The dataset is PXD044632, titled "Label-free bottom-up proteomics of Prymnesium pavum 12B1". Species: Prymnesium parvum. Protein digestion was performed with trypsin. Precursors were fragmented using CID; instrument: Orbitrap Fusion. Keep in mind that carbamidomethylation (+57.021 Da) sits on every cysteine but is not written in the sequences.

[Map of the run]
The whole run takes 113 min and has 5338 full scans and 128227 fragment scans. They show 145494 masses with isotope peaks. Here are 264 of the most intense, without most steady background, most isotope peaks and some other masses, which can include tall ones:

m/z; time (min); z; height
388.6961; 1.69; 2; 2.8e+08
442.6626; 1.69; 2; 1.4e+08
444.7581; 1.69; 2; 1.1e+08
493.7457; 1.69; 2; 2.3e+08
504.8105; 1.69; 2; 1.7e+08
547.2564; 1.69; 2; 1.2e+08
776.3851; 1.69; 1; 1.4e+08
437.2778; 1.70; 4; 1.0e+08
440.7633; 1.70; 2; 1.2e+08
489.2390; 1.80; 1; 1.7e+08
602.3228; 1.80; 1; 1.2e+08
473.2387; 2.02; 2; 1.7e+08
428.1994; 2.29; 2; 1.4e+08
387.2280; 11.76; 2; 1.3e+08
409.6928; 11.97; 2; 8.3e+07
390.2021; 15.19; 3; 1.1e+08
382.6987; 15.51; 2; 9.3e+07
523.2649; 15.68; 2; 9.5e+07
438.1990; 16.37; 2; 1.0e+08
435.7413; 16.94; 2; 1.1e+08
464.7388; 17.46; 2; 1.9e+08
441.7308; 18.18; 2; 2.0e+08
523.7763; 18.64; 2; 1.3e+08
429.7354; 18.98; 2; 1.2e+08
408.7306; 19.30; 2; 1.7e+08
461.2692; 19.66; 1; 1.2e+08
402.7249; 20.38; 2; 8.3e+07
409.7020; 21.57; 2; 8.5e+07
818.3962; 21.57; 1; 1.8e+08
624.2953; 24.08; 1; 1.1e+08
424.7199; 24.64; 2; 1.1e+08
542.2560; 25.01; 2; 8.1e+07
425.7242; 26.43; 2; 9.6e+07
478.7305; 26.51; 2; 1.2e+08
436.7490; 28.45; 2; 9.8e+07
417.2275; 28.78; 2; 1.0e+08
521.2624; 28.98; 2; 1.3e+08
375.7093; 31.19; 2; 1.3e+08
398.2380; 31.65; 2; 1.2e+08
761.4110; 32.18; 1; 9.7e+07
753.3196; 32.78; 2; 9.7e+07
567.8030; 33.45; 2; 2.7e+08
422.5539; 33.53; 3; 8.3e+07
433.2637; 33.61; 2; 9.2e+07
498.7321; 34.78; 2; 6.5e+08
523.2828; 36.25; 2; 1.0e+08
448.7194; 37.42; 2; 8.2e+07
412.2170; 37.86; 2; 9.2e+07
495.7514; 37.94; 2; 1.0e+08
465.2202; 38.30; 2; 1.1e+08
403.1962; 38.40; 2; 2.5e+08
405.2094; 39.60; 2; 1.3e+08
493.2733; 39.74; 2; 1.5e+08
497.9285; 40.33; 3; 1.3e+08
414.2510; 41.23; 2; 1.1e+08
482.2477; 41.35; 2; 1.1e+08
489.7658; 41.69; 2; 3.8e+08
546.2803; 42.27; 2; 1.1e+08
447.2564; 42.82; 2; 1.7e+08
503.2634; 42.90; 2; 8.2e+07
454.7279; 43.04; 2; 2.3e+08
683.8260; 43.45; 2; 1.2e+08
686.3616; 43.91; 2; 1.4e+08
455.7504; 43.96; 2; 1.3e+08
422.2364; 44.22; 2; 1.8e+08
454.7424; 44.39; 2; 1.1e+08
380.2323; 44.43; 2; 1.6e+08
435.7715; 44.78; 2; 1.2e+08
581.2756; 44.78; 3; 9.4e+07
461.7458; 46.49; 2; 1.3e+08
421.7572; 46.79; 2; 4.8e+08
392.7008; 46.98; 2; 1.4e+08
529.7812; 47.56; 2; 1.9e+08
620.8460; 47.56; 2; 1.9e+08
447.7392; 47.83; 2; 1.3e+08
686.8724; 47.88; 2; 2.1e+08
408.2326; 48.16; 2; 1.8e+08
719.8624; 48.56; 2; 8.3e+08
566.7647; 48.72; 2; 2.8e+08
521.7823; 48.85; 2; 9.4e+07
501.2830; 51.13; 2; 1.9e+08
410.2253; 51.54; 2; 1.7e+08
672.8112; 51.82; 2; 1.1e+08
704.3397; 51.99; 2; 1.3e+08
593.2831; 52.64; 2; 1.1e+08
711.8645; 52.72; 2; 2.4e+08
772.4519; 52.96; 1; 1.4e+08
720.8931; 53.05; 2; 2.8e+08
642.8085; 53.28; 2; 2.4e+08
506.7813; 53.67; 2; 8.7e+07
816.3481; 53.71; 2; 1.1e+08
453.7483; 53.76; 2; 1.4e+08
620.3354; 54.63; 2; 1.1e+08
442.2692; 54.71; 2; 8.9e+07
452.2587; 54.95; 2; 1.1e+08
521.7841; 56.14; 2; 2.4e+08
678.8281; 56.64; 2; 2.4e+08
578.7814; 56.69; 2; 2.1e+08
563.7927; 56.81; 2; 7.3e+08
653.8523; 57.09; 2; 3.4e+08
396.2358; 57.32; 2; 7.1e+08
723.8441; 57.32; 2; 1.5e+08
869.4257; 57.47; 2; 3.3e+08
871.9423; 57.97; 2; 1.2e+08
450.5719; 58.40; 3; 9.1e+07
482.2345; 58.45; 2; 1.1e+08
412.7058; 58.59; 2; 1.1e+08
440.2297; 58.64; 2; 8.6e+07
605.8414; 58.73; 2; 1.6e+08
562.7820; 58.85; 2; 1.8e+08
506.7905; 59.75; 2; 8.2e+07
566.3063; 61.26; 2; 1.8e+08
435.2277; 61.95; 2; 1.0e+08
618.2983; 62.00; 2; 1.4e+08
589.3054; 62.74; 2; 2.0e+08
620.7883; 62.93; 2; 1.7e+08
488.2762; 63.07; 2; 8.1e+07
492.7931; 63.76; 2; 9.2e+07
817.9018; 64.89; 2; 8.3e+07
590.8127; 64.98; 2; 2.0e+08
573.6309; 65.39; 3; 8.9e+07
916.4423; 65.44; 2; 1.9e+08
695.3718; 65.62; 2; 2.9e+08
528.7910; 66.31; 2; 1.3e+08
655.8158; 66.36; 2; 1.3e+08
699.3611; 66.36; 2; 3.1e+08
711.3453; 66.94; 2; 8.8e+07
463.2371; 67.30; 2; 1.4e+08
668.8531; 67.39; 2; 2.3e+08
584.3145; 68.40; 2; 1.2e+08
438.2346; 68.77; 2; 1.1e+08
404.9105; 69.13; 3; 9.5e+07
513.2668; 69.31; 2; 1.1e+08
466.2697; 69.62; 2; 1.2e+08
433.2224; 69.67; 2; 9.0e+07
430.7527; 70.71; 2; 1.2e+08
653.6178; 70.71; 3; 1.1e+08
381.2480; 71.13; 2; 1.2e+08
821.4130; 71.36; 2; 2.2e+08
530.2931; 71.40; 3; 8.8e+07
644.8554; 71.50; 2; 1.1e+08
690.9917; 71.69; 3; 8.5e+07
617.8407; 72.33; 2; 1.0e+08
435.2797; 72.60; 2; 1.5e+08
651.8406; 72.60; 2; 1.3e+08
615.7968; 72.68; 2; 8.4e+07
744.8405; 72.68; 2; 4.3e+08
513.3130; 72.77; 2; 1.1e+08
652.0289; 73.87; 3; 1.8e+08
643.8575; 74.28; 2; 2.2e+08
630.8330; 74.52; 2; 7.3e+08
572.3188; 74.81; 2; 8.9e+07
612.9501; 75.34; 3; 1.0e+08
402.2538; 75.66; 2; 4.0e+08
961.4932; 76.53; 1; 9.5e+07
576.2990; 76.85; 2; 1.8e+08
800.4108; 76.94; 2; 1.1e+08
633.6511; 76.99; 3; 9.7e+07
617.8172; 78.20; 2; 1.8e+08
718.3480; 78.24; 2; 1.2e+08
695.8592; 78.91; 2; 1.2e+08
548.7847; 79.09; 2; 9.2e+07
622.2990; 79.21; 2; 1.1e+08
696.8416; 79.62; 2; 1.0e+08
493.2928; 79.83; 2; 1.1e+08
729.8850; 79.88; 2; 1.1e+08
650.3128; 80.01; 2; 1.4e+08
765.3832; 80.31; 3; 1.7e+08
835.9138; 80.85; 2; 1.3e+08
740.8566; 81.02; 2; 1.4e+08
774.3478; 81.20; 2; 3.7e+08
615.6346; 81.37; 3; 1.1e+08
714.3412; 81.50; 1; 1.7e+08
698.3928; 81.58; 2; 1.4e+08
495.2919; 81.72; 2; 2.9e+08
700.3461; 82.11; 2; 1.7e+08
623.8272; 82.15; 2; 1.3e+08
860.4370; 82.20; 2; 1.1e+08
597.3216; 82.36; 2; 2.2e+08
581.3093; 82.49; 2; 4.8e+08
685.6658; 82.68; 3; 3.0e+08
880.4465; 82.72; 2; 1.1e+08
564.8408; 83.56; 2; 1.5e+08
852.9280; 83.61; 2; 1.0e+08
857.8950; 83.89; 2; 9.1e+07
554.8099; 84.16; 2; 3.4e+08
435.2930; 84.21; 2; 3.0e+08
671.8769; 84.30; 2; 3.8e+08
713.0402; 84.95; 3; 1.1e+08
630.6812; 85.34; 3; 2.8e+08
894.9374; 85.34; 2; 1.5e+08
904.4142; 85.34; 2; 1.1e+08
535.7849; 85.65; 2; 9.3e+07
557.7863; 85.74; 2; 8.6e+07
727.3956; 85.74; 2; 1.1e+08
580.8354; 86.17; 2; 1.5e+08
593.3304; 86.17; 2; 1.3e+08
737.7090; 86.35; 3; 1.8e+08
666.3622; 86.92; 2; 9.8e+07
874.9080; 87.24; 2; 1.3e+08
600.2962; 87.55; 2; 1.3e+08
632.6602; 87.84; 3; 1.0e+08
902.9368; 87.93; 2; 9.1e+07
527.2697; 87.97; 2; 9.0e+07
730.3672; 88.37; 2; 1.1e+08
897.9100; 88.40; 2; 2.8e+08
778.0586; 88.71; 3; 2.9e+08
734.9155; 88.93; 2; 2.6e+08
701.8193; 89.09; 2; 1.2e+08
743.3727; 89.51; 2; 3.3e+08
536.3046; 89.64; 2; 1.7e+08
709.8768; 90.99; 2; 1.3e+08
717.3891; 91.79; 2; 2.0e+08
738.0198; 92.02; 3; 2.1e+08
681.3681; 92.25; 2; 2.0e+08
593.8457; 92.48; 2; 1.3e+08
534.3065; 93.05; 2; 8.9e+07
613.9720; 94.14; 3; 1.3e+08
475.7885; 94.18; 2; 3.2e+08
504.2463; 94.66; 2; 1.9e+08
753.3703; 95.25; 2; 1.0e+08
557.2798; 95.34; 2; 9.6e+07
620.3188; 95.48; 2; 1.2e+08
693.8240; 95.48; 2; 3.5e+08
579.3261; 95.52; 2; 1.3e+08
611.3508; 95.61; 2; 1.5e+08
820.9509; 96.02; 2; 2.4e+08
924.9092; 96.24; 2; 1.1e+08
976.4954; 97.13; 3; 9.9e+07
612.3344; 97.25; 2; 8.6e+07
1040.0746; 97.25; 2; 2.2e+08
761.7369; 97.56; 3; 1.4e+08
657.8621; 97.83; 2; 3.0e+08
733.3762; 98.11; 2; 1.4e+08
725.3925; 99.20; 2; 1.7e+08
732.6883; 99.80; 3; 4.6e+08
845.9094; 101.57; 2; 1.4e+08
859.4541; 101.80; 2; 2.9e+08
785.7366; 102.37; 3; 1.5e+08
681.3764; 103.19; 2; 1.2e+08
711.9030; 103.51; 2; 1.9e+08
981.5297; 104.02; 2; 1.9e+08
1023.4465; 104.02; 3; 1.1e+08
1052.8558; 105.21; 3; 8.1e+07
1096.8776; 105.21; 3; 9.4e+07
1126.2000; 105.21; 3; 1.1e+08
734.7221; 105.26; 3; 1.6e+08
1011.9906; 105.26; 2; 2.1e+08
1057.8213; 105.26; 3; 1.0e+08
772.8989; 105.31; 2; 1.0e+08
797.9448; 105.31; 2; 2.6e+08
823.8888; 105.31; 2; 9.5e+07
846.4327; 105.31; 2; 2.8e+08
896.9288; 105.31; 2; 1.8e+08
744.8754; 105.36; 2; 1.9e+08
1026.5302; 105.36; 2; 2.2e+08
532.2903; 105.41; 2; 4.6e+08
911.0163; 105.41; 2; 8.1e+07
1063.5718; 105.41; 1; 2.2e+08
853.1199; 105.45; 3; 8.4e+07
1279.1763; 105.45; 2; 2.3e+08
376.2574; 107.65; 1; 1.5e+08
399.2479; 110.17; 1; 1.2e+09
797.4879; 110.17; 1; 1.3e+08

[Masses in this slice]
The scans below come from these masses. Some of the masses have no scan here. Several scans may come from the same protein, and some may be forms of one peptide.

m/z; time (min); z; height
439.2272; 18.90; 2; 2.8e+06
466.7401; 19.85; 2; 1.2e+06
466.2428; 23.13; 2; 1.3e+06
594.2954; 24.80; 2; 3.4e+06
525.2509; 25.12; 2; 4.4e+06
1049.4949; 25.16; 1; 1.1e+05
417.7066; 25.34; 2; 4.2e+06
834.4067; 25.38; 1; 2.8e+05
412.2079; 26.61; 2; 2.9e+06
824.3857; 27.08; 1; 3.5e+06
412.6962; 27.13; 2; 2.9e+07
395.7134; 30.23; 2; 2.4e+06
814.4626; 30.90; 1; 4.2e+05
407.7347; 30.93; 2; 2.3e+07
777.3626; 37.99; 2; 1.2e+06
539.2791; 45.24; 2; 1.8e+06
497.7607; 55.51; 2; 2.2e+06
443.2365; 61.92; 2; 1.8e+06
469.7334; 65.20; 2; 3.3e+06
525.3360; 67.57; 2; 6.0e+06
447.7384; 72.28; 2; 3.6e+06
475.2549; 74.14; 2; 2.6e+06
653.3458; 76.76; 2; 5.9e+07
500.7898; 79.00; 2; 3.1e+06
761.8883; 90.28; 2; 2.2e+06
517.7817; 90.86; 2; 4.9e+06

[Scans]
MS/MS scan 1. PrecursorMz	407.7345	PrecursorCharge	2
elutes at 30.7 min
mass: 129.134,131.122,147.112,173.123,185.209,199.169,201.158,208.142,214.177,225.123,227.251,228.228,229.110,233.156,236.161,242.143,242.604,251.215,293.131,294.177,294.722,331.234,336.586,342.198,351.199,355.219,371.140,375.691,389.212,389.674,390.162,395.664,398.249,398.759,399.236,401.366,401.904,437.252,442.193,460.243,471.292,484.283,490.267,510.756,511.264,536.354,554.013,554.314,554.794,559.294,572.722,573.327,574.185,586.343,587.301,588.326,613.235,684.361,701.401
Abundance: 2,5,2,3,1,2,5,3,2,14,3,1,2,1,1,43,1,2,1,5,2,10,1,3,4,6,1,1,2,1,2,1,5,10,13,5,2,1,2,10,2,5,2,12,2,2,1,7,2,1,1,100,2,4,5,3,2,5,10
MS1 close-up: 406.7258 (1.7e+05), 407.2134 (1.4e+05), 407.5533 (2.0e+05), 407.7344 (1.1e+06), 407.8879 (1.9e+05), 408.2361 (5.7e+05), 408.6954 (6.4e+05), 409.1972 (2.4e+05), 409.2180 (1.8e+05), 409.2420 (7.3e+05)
Proposed sequence: IQLEPSK
Certainty: 0.95
Assignments: y1 = 147.112; b2-NH3 = 225.123; b2 = 242.143; y6-H2O^2+ = 342.198; y6^2+ = 351.199; precursor-NH3^2+ = 399.236; y4 = 460.243; b4 = 484.283; y5 = 573.327; y6-NH3 = 684.361; y6 = 701.401

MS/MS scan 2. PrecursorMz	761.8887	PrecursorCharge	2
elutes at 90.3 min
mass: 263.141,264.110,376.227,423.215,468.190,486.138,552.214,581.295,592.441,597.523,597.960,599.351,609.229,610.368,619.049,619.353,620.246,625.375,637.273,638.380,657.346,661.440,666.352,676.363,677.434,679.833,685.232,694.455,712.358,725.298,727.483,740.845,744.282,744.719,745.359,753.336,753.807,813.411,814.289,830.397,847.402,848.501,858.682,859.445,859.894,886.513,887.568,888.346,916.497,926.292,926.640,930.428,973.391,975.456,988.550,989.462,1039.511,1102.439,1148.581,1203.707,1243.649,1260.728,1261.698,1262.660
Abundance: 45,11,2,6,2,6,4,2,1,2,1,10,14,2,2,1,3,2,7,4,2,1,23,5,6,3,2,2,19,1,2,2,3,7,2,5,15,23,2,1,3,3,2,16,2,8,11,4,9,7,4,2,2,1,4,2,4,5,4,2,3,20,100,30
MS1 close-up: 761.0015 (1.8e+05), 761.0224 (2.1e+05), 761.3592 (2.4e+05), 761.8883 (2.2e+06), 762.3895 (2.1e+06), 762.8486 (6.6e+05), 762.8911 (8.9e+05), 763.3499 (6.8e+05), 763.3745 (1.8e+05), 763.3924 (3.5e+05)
Proposed sequence: YVSDATPIKGDIPF
Certainty: 0.90
Assignments: b2 = 263.141; y3 = 376.227; b6 = 637.273; y6 = 676.363; b8 = 847.402; y8 = 886.513; b12-NH3 = 1243.649

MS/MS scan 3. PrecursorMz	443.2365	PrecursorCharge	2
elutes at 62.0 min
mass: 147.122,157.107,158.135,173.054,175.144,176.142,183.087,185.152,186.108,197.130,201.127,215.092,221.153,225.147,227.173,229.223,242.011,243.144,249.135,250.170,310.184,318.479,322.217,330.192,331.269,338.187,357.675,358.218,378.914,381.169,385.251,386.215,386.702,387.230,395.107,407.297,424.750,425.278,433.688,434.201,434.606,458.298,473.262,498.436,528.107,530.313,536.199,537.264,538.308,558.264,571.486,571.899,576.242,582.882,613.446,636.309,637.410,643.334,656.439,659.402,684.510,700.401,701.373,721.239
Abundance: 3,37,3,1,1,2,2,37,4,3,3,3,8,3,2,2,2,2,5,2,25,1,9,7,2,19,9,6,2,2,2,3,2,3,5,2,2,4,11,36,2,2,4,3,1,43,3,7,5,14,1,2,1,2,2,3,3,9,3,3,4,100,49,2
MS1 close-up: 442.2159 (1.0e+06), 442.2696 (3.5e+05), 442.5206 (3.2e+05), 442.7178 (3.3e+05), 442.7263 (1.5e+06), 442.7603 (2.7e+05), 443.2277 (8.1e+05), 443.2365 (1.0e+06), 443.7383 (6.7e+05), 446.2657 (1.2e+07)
Proposed sequence: ELLGYYK
Certainty: 0.90
Assignments: y2 = 310.184; y5 = 643.334

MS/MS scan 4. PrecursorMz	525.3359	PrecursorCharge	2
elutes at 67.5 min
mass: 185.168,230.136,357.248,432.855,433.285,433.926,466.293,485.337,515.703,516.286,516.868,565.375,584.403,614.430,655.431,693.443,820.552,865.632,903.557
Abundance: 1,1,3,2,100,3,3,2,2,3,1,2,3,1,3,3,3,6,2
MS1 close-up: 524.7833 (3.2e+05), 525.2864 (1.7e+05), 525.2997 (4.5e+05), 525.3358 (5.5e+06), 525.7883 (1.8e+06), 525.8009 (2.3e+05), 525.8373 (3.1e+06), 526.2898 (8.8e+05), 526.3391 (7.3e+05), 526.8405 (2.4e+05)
Proposed sequence: LAPIAVQPLK
Certainty: 0.99
Assignments: y3 = 357.248; y8^2+ = 433.285; b5 = 466.293; b6 = 565.375; y5 = 584.403; y6 = 655.431; b7 = 693.443; b9 = 903.557

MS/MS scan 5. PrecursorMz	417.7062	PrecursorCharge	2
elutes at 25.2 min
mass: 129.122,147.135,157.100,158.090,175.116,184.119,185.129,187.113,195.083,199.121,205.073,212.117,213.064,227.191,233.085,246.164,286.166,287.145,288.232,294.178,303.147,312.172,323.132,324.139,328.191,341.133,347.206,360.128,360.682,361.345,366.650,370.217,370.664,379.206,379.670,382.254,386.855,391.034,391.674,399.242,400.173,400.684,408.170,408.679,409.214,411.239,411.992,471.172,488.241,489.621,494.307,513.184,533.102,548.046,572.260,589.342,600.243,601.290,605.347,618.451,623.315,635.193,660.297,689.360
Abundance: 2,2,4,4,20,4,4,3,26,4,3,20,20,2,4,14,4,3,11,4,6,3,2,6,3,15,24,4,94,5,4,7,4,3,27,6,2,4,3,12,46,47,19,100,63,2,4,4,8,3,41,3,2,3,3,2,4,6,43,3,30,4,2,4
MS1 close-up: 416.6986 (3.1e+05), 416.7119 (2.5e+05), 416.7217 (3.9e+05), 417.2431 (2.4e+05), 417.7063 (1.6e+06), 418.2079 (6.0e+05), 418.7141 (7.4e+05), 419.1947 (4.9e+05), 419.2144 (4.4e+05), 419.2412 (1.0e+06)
Proposed sequence: NPEFTAR
Certainty: 0.99
Assignments: y1-NH3 = 158.090; y1 = 175.116; b2-NH3 = 195.083; y2 = 246.164; y5-H2O^2+ = 303.147; y5^2+ = 312.172; b3-H2O = 323.132; b3 = 341.133; y3 = 347.206; y6^2+ = 360.682; b4-NH3 = 471.172; y5 = 623.315; b6 = 660.297

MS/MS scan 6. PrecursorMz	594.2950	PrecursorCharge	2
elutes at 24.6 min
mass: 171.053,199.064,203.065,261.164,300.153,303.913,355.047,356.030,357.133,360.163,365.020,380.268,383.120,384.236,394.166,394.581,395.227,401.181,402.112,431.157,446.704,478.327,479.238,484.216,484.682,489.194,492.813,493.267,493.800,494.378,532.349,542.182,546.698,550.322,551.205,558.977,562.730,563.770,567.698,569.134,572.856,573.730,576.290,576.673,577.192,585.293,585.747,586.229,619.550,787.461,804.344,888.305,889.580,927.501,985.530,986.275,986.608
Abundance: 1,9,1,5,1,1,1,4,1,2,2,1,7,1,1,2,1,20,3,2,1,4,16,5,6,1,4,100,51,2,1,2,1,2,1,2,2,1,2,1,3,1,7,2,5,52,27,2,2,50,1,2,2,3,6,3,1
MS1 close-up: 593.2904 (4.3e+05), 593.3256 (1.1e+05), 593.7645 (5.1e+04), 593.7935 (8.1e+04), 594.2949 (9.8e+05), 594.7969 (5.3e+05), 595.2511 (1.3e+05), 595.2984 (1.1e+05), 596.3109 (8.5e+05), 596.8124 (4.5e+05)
Proposed sequence: SDPTPASTAVGGK
Certainty: 0.85
Assignments: b2 = 203.065; y3 = 261.164; b4 = 401.181; y11^2+ = 493.267; precursor-H2O^2+ = 585.293; y9 = 787.461; y11 = 985.530

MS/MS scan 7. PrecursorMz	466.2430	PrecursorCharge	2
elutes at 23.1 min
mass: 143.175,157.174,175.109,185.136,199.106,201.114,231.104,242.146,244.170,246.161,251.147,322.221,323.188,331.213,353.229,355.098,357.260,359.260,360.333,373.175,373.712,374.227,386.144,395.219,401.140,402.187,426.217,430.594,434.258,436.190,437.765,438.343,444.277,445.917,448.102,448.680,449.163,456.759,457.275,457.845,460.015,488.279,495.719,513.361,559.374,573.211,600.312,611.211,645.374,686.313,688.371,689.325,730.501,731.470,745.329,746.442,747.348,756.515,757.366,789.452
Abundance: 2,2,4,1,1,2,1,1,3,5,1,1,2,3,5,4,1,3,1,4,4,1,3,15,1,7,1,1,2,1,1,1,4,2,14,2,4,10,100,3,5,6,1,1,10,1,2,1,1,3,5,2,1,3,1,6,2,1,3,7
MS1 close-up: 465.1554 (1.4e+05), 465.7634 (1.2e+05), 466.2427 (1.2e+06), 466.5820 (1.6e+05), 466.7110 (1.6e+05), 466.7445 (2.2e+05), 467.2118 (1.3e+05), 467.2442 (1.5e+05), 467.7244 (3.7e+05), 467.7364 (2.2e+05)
Proposed sequence: AATEAELAR
Certainty: 0.60
Other candidates: VGSEAEAIR (prob. 0.30)
Another sequence also explains some of the peaks.
Assignments, taking the likeliest candidate: y2 = 246.161; b4 = 373.175; y7^2+ = 395.219; b5-H2O = 426.217; y4 = 488.279; b7 = 686.313; y6 = 688.371; b8 = 757.366

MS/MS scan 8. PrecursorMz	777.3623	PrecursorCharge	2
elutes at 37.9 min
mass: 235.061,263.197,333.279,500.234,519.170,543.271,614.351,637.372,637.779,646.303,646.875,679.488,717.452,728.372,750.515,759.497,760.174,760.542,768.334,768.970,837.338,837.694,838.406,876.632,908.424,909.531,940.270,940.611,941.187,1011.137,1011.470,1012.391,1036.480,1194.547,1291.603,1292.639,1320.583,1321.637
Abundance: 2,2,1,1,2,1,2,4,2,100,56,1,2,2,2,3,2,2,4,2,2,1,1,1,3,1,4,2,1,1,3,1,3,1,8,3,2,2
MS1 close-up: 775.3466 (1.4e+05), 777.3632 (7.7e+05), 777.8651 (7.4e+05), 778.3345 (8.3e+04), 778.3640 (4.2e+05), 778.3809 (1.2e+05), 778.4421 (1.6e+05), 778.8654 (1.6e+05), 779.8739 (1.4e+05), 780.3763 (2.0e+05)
Proposed sequence: VYPGTQASACGEVSK
Certainty: 0.90
Assignments: y13-NH3^2+ = 637.779; y9 = 908.424; y10 = 1036.480; y12 = 1194.547; y13 = 1291.603; b13 = 1320.583

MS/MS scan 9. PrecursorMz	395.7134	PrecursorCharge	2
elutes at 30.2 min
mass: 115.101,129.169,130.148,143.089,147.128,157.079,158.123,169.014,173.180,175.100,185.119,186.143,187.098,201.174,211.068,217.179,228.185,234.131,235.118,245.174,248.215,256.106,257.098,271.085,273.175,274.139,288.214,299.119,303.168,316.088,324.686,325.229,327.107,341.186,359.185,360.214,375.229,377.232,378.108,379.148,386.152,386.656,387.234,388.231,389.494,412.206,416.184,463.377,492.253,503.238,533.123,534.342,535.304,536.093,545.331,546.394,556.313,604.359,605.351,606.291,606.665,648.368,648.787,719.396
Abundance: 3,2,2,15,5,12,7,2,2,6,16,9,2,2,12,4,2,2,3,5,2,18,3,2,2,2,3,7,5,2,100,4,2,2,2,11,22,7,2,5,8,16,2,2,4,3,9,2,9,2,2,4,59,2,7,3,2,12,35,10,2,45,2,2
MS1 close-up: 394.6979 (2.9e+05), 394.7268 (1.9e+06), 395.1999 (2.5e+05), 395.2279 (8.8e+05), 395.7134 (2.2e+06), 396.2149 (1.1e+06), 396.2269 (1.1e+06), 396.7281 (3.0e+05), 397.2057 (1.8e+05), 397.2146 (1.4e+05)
Proposed sequence: AALCSIR
Certainty: 0.95
Assignments: b2 = 143.089; y2 = 288.214; y5^2+ = 324.686; y6^2+ = 360.214; y3 = 375.229; b4 = 416.184; b5 = 503.238; y5 = 648.368; y6 = 719.396

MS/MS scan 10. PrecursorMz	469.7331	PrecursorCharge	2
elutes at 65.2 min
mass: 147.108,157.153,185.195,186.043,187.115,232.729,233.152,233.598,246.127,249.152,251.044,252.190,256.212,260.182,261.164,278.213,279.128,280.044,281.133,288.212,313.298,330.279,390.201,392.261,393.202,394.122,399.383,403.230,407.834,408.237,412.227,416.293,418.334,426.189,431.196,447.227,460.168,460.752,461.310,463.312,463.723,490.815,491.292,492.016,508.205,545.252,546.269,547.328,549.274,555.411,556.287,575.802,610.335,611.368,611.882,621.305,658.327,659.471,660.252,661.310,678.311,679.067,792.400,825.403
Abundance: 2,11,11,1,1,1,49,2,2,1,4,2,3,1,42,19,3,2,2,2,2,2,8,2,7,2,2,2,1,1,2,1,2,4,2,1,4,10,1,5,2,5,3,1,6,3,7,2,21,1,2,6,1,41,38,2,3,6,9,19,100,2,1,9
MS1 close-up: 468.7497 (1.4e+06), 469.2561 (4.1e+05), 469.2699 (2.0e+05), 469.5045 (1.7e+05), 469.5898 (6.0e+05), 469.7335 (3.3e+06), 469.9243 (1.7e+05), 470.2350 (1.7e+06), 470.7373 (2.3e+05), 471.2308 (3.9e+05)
Proposed sequence: LFEGVDMK
Certainty: 0.99
Assignments: y1 = 147.108; b2 = 261.164; b3 = 390.201; b4 = 447.227; y5 = 549.274; b6 = 661.310; y6 = 678.311; y7 = 825.403

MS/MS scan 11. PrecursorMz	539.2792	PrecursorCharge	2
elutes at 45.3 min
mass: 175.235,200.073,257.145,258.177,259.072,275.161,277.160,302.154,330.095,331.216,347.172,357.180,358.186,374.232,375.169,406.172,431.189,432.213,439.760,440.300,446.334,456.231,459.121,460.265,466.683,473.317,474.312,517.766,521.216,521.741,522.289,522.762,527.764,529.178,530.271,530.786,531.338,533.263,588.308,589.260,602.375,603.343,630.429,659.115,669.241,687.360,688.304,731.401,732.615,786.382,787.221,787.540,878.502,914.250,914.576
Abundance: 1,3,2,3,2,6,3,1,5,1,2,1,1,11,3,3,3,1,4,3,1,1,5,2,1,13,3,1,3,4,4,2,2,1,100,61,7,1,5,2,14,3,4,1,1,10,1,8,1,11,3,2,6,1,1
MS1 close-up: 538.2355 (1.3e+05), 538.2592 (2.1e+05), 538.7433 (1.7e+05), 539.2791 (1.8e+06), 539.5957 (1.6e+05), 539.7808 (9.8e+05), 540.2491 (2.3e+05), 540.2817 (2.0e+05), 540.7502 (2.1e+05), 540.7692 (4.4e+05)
Proposed sequence: QAFEEVVQK
Certainty: 0.99
Assignments: y2 = 275.161; b3 = 347.172; y3 = 374.232; y4 = 473.317; y4 13C = 474.312; precursor-H2O^2+ = 530.271; precursor-NH3^2+ = 530.786; y6 = 731.401; b7-NH3 = 786.382

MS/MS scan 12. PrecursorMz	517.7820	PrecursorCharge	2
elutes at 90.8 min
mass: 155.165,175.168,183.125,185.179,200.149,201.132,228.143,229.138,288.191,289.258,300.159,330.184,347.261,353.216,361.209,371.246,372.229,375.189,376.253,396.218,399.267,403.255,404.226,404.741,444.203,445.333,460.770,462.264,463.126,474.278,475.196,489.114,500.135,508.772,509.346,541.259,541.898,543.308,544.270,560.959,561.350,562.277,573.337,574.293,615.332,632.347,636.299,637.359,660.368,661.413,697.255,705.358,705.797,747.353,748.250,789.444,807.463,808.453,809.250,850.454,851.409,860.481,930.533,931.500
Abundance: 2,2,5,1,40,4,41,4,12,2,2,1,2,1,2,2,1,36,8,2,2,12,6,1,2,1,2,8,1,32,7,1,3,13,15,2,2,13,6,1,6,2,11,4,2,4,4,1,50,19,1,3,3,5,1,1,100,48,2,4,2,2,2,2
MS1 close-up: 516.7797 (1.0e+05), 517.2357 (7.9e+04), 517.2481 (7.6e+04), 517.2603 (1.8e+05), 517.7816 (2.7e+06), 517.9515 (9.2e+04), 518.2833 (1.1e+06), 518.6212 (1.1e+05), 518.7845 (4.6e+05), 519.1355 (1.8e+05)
Proposed sequence: NLFSVADLR
Certainty: 0.99
Assignments: a2 = 200.149; b2 = 228.143; ADL internal = 300.159; b3 = 375.189; y7^2+ = 404.226; y8^2+ = 460.770; y4 = 474.278; precursor-H2O^2+ = 508.772; b5-H2O = 543.308; b5-NH3 = 544.270; y5 = 573.337; b6-NH3 = 615.332; b6 = 632.347; y6 = 660.368; b7 = 747.353; y7-H2O = 789.444; y7 = 807.463; y7 13C = 808.453; b8 = 860.481

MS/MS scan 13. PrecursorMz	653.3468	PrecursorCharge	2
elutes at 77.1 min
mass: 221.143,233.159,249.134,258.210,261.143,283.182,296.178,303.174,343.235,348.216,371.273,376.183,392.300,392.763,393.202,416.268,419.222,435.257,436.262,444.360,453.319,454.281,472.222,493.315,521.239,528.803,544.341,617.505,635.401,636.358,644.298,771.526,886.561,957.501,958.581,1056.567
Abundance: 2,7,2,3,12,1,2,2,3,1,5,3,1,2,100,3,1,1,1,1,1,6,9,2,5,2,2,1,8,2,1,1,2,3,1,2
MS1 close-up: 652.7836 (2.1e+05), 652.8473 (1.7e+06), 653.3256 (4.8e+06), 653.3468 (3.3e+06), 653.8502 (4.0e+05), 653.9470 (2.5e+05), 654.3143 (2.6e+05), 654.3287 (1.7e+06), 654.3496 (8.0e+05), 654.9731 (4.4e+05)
Proposed sequence: TFVADNLQLGAR via the M+1 peak
Certainty: 0.85
Assignments: y3 = 303.174; y4 = 416.268; b4 = 419.222; y10^2+ = 528.803; y9 = 957.501; y10 = 1056.567

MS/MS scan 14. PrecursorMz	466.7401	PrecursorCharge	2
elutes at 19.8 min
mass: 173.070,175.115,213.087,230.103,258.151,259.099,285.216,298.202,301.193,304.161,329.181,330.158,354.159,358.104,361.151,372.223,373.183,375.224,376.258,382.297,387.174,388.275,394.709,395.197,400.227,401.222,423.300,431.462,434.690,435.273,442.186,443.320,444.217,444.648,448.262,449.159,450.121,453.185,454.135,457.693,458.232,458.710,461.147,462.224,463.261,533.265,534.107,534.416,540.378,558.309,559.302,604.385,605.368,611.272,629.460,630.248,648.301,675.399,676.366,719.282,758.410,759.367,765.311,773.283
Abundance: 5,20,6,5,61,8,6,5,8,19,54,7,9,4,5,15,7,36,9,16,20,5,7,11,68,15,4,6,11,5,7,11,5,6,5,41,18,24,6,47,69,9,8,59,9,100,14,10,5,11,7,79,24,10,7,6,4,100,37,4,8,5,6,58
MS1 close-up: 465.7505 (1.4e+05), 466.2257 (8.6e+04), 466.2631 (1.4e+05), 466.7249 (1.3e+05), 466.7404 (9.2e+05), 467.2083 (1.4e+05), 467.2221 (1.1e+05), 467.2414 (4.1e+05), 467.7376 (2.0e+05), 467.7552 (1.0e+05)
Proposed sequence: SGIAAASAER
Certainty: 0.99
Assignments: y1 = 175.115; b3 = 258.151; y2 = 304.161; b4 = 329.181; a5 = 372.223; y8^2+ = 394.709; b5 = 400.227; y4-H2O = 444.217; precursor-NH3^2+ = 458.232; y4 = 462.224; y5 = 533.265; b7 = 558.309

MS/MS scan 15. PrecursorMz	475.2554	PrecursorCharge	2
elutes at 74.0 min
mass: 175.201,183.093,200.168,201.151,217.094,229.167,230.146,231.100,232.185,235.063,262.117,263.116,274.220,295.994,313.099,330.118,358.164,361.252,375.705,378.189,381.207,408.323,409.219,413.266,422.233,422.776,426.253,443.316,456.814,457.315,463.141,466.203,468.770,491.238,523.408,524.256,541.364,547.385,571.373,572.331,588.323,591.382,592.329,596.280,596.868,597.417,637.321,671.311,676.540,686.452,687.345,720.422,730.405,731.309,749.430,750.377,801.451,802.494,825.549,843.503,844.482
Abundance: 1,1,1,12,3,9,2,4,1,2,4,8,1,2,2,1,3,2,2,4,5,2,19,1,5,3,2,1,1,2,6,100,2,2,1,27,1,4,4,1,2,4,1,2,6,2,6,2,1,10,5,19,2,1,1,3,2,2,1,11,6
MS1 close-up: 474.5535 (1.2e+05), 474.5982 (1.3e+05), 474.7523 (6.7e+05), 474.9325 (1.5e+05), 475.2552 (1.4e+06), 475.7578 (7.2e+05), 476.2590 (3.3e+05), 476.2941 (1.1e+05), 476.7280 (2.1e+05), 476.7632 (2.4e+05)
Proposed sequence: QALLDFSR
Certainty: 0.99
Assignments: y6^2+ = 375.705; y3 = 409.219; y4 = 524.256; y5 = 637.321

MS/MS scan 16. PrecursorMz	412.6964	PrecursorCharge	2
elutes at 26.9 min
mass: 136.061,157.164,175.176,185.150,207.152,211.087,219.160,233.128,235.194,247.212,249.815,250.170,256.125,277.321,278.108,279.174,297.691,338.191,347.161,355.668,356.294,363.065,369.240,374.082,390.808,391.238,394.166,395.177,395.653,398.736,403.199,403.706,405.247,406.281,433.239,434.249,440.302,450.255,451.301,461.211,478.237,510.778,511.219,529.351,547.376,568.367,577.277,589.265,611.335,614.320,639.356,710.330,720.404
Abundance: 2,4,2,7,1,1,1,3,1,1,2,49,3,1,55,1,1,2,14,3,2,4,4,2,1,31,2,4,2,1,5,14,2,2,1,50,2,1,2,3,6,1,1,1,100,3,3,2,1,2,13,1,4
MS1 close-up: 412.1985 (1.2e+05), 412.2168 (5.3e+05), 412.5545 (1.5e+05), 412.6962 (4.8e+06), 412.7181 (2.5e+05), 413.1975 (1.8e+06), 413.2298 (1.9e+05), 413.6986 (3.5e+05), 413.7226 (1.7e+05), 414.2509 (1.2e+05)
Proposed sequence: NYLSGDR
Certainty: 0.98
Assignments: b2 = 278.108; y3 = 347.161; y6^2+ = 355.668; y6 = 710.330

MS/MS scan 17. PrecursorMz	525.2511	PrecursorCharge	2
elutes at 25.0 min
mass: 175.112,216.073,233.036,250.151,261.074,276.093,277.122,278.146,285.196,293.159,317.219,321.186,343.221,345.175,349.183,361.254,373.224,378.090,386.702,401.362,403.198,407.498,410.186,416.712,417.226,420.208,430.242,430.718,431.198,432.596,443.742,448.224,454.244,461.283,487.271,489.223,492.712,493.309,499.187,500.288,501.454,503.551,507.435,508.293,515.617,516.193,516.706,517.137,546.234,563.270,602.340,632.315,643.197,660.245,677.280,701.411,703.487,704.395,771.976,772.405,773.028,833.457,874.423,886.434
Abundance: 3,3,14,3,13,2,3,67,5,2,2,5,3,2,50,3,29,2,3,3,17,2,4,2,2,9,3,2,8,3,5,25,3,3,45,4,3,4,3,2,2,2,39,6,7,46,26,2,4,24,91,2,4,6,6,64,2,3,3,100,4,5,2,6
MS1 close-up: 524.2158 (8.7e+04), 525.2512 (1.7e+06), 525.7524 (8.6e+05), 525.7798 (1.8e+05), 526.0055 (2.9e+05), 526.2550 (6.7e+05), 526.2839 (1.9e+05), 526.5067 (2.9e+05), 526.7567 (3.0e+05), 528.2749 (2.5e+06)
Proposed sequence: YNAVDNPTR
Certainty: 0.99
Assignments: y1 = 175.112; y3 = 373.224; y7^2+ = 386.702; b4-NH3 = 431.198; y8^2+ = 443.742; b4 = 448.224; y4 = 487.271; b5-NH3 = 546.234; b5 = 563.270; b6-NH3 = 660.245; b6 = 677.280; y7 = 772.405; y8 = 886.434

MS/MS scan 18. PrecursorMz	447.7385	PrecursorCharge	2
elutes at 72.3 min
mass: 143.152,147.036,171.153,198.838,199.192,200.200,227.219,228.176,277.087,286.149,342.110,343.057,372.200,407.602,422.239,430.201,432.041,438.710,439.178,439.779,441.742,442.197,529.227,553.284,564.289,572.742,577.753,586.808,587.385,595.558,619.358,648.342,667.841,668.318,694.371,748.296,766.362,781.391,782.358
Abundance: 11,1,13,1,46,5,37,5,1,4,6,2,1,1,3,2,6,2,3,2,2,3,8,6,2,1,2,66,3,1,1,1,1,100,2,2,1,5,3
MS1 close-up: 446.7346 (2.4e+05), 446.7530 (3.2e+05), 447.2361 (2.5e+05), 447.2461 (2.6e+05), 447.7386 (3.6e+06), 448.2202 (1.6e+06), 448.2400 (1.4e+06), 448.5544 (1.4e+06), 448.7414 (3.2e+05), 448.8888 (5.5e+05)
Proposed sequence: LIDMGFAK
Certainty: 0.99
Assignments: y4 = 422.239; y5 = 553.284; y6 = 668.318; y7 = 781.391

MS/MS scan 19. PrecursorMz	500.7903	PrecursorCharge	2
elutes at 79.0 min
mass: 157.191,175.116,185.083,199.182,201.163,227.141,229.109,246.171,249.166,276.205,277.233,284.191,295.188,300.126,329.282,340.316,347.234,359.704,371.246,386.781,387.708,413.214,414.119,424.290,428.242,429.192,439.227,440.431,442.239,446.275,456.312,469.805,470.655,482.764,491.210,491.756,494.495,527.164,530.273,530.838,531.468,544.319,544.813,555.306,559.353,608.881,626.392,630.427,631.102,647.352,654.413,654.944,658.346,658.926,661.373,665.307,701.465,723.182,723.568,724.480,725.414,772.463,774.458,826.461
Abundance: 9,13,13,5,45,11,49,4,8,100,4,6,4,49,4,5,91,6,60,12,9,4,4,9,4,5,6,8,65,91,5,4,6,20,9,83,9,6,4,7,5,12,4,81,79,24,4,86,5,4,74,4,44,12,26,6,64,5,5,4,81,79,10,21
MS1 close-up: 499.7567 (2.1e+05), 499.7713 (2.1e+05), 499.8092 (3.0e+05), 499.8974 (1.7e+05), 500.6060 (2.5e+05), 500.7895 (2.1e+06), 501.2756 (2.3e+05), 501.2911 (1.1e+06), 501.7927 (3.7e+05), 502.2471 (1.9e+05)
Proposed sequence: DLAAALVATR
Certainty: 0.99
Assignments: y1 = 175.116; ALV internal = 284.191; y4 = 446.275; b6 = 555.306; y5 = 559.353; b8 = 725.414; y8 = 772.463; b9 = 826.461

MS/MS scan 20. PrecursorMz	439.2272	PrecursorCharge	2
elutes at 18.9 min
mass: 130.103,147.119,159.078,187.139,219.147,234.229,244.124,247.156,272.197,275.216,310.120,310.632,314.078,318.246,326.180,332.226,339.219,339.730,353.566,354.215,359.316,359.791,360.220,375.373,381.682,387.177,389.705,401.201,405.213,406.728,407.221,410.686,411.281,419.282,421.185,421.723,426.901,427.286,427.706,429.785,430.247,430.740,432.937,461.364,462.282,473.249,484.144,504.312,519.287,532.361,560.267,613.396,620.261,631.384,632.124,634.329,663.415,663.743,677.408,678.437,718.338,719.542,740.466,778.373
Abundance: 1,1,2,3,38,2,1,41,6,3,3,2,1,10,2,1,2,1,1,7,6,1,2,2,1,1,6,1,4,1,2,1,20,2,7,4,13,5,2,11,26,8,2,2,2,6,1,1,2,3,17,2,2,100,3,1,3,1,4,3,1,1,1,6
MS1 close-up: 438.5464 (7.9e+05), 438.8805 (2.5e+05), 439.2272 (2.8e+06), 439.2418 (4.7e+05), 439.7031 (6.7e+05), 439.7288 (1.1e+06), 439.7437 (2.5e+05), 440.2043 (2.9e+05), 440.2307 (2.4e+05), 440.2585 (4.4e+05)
Proposed sequence: VFASNSPR
Certainty: 0.90
Assignments: a2 = 219.147; y7^2+ = 389.705; b4 = 405.213; y4 = 473.249; y5 = 560.267; y7 = 778.373

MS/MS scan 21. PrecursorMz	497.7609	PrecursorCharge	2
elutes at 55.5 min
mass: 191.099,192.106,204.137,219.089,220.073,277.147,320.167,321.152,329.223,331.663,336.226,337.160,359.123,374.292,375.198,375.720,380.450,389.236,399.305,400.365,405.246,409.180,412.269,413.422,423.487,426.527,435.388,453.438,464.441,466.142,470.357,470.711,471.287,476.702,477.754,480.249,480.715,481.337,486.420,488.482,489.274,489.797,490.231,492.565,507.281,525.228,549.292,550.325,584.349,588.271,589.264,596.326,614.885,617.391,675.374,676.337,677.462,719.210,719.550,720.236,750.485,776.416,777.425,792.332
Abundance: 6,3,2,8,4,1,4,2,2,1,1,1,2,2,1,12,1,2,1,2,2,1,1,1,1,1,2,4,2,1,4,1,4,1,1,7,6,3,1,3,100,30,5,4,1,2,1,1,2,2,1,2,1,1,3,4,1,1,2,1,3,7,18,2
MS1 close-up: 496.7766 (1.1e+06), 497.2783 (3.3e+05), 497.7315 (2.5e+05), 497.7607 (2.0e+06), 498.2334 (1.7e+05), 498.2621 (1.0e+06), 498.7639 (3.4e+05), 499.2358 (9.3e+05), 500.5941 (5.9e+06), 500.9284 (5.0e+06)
Proposed sequence: AFTSVDGIGK
Certainty: 0.90
Assignments: y2 = 204.137; b3 = 320.167; y5 = 489.274; y7 = 675.374; y8 = 776.416

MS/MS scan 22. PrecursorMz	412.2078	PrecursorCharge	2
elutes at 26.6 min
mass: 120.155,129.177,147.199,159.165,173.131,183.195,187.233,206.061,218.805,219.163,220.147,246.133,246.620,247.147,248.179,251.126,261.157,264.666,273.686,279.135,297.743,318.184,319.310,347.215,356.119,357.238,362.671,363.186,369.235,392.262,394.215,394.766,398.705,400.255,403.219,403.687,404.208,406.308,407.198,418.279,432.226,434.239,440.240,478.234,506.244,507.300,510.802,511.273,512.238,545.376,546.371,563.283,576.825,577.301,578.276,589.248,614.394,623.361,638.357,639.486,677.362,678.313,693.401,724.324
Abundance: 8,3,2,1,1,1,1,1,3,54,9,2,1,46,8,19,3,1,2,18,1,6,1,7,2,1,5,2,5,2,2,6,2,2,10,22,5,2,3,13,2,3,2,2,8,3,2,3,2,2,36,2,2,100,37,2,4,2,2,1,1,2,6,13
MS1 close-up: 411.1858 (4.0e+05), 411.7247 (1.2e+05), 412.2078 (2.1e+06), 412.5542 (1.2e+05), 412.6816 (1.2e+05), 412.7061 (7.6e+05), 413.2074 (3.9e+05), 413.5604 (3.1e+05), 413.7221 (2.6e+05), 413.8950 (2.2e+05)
Proposed sequence: VFANMNK
Certainty: 0.99
Assignments: b2 = 247.147; y2 = 261.157; b3 = 318.184; y6^2+ = 362.671; b4 = 432.226; y4 = 506.244; b5 = 563.283

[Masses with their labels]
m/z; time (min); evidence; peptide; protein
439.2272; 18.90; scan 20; VFASNSPR; Solute carrier family 5 member 8 (A0AB34J891)
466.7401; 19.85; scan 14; SGIAAASAER; Uncharacterized protein (A0AB34ILH2)
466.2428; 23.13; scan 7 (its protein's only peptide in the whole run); AATEAELAR (uncertain); DUF1995 domain-containing protein (A0AB34J4G5), if the peptide is right (rests on one peptide)
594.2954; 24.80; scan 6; SDPTPASTAVGGK; Coatomer subunit delta (A0AB34IPR6)
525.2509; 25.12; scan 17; YNAVDNPTR; Aldehyde-alcohol dehydrogenase (A0AB34JLU9)
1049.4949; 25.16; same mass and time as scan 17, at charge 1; YNAVDNPTR; Aldehyde-alcohol dehydrogenase (A0AB34JLU9)
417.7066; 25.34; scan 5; NPEFTAR; ShKT domain-containing protein (A0AB34IT45)
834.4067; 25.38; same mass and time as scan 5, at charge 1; NPEFTAR; ShKT domain-containing protein (A0AB34IT45)
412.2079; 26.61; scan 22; VFANMNK; Uncharacterized protein (A0AB34J558)
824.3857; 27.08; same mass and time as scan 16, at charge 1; NYLSGDR; GST N-terminal domain-containing protein (A0AB34J7R3)
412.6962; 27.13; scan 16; NYLSGDR; GST N-terminal domain-containing protein (A0AB34J7R3)
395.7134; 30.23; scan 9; AALCSIR; AP-1 complex subunit gamma (A0AB34K4Y2)
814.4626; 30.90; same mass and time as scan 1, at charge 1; IQLEPSK; Mitochondrial phosphate carrier protein (A0AB34K9N9)
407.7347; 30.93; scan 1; IQLEPSK; Mitochondrial phosphate carrier protein (A0AB34K9N9)
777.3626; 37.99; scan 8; VYPGTQASACGEVSK; PDZ domain-containing protein (A0AB34ICC3)
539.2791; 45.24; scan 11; QAFEEVVQK; Uncharacterized protein (A0AB34JQK9)
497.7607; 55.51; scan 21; AFTSVDGIGK; ABC1 atypical kinase-like domain-containing protein (A0AB34JZP6)
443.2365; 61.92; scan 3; ELLGYYK; pyruvate dehydrogenase (acetyl-transferring) (A0AB34K396)
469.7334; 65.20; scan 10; LFEGVDMK; Nucleoplasmin-like domain-containing protein (A0AB34J2Y4)
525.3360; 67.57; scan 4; LAPIAVQPLK; Uncharacterized protein (A0AB34JBE3)
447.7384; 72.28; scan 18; LIDMGFAK; cGMP-dependent protein kinase (A0AB34JCB7)
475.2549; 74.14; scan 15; QALLDFSR; Calcineurin-like phosphoesterase domain-containing protein (A0AB34JXC5)
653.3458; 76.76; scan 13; TFVADNLQLGAR via the M+1 peak; Formamidase (A0AB34J484)
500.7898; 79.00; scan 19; DLAAALVATR; SET domain-containing protein (A0AB34JSF1)
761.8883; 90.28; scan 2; YVSDATPIKGDIPF; Uncharacterized protein (A0AB34IY52)
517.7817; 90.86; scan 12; NLFSVADLR; Eukaryotic translation initiation factor 3 subunit B (A0AB34IWB1)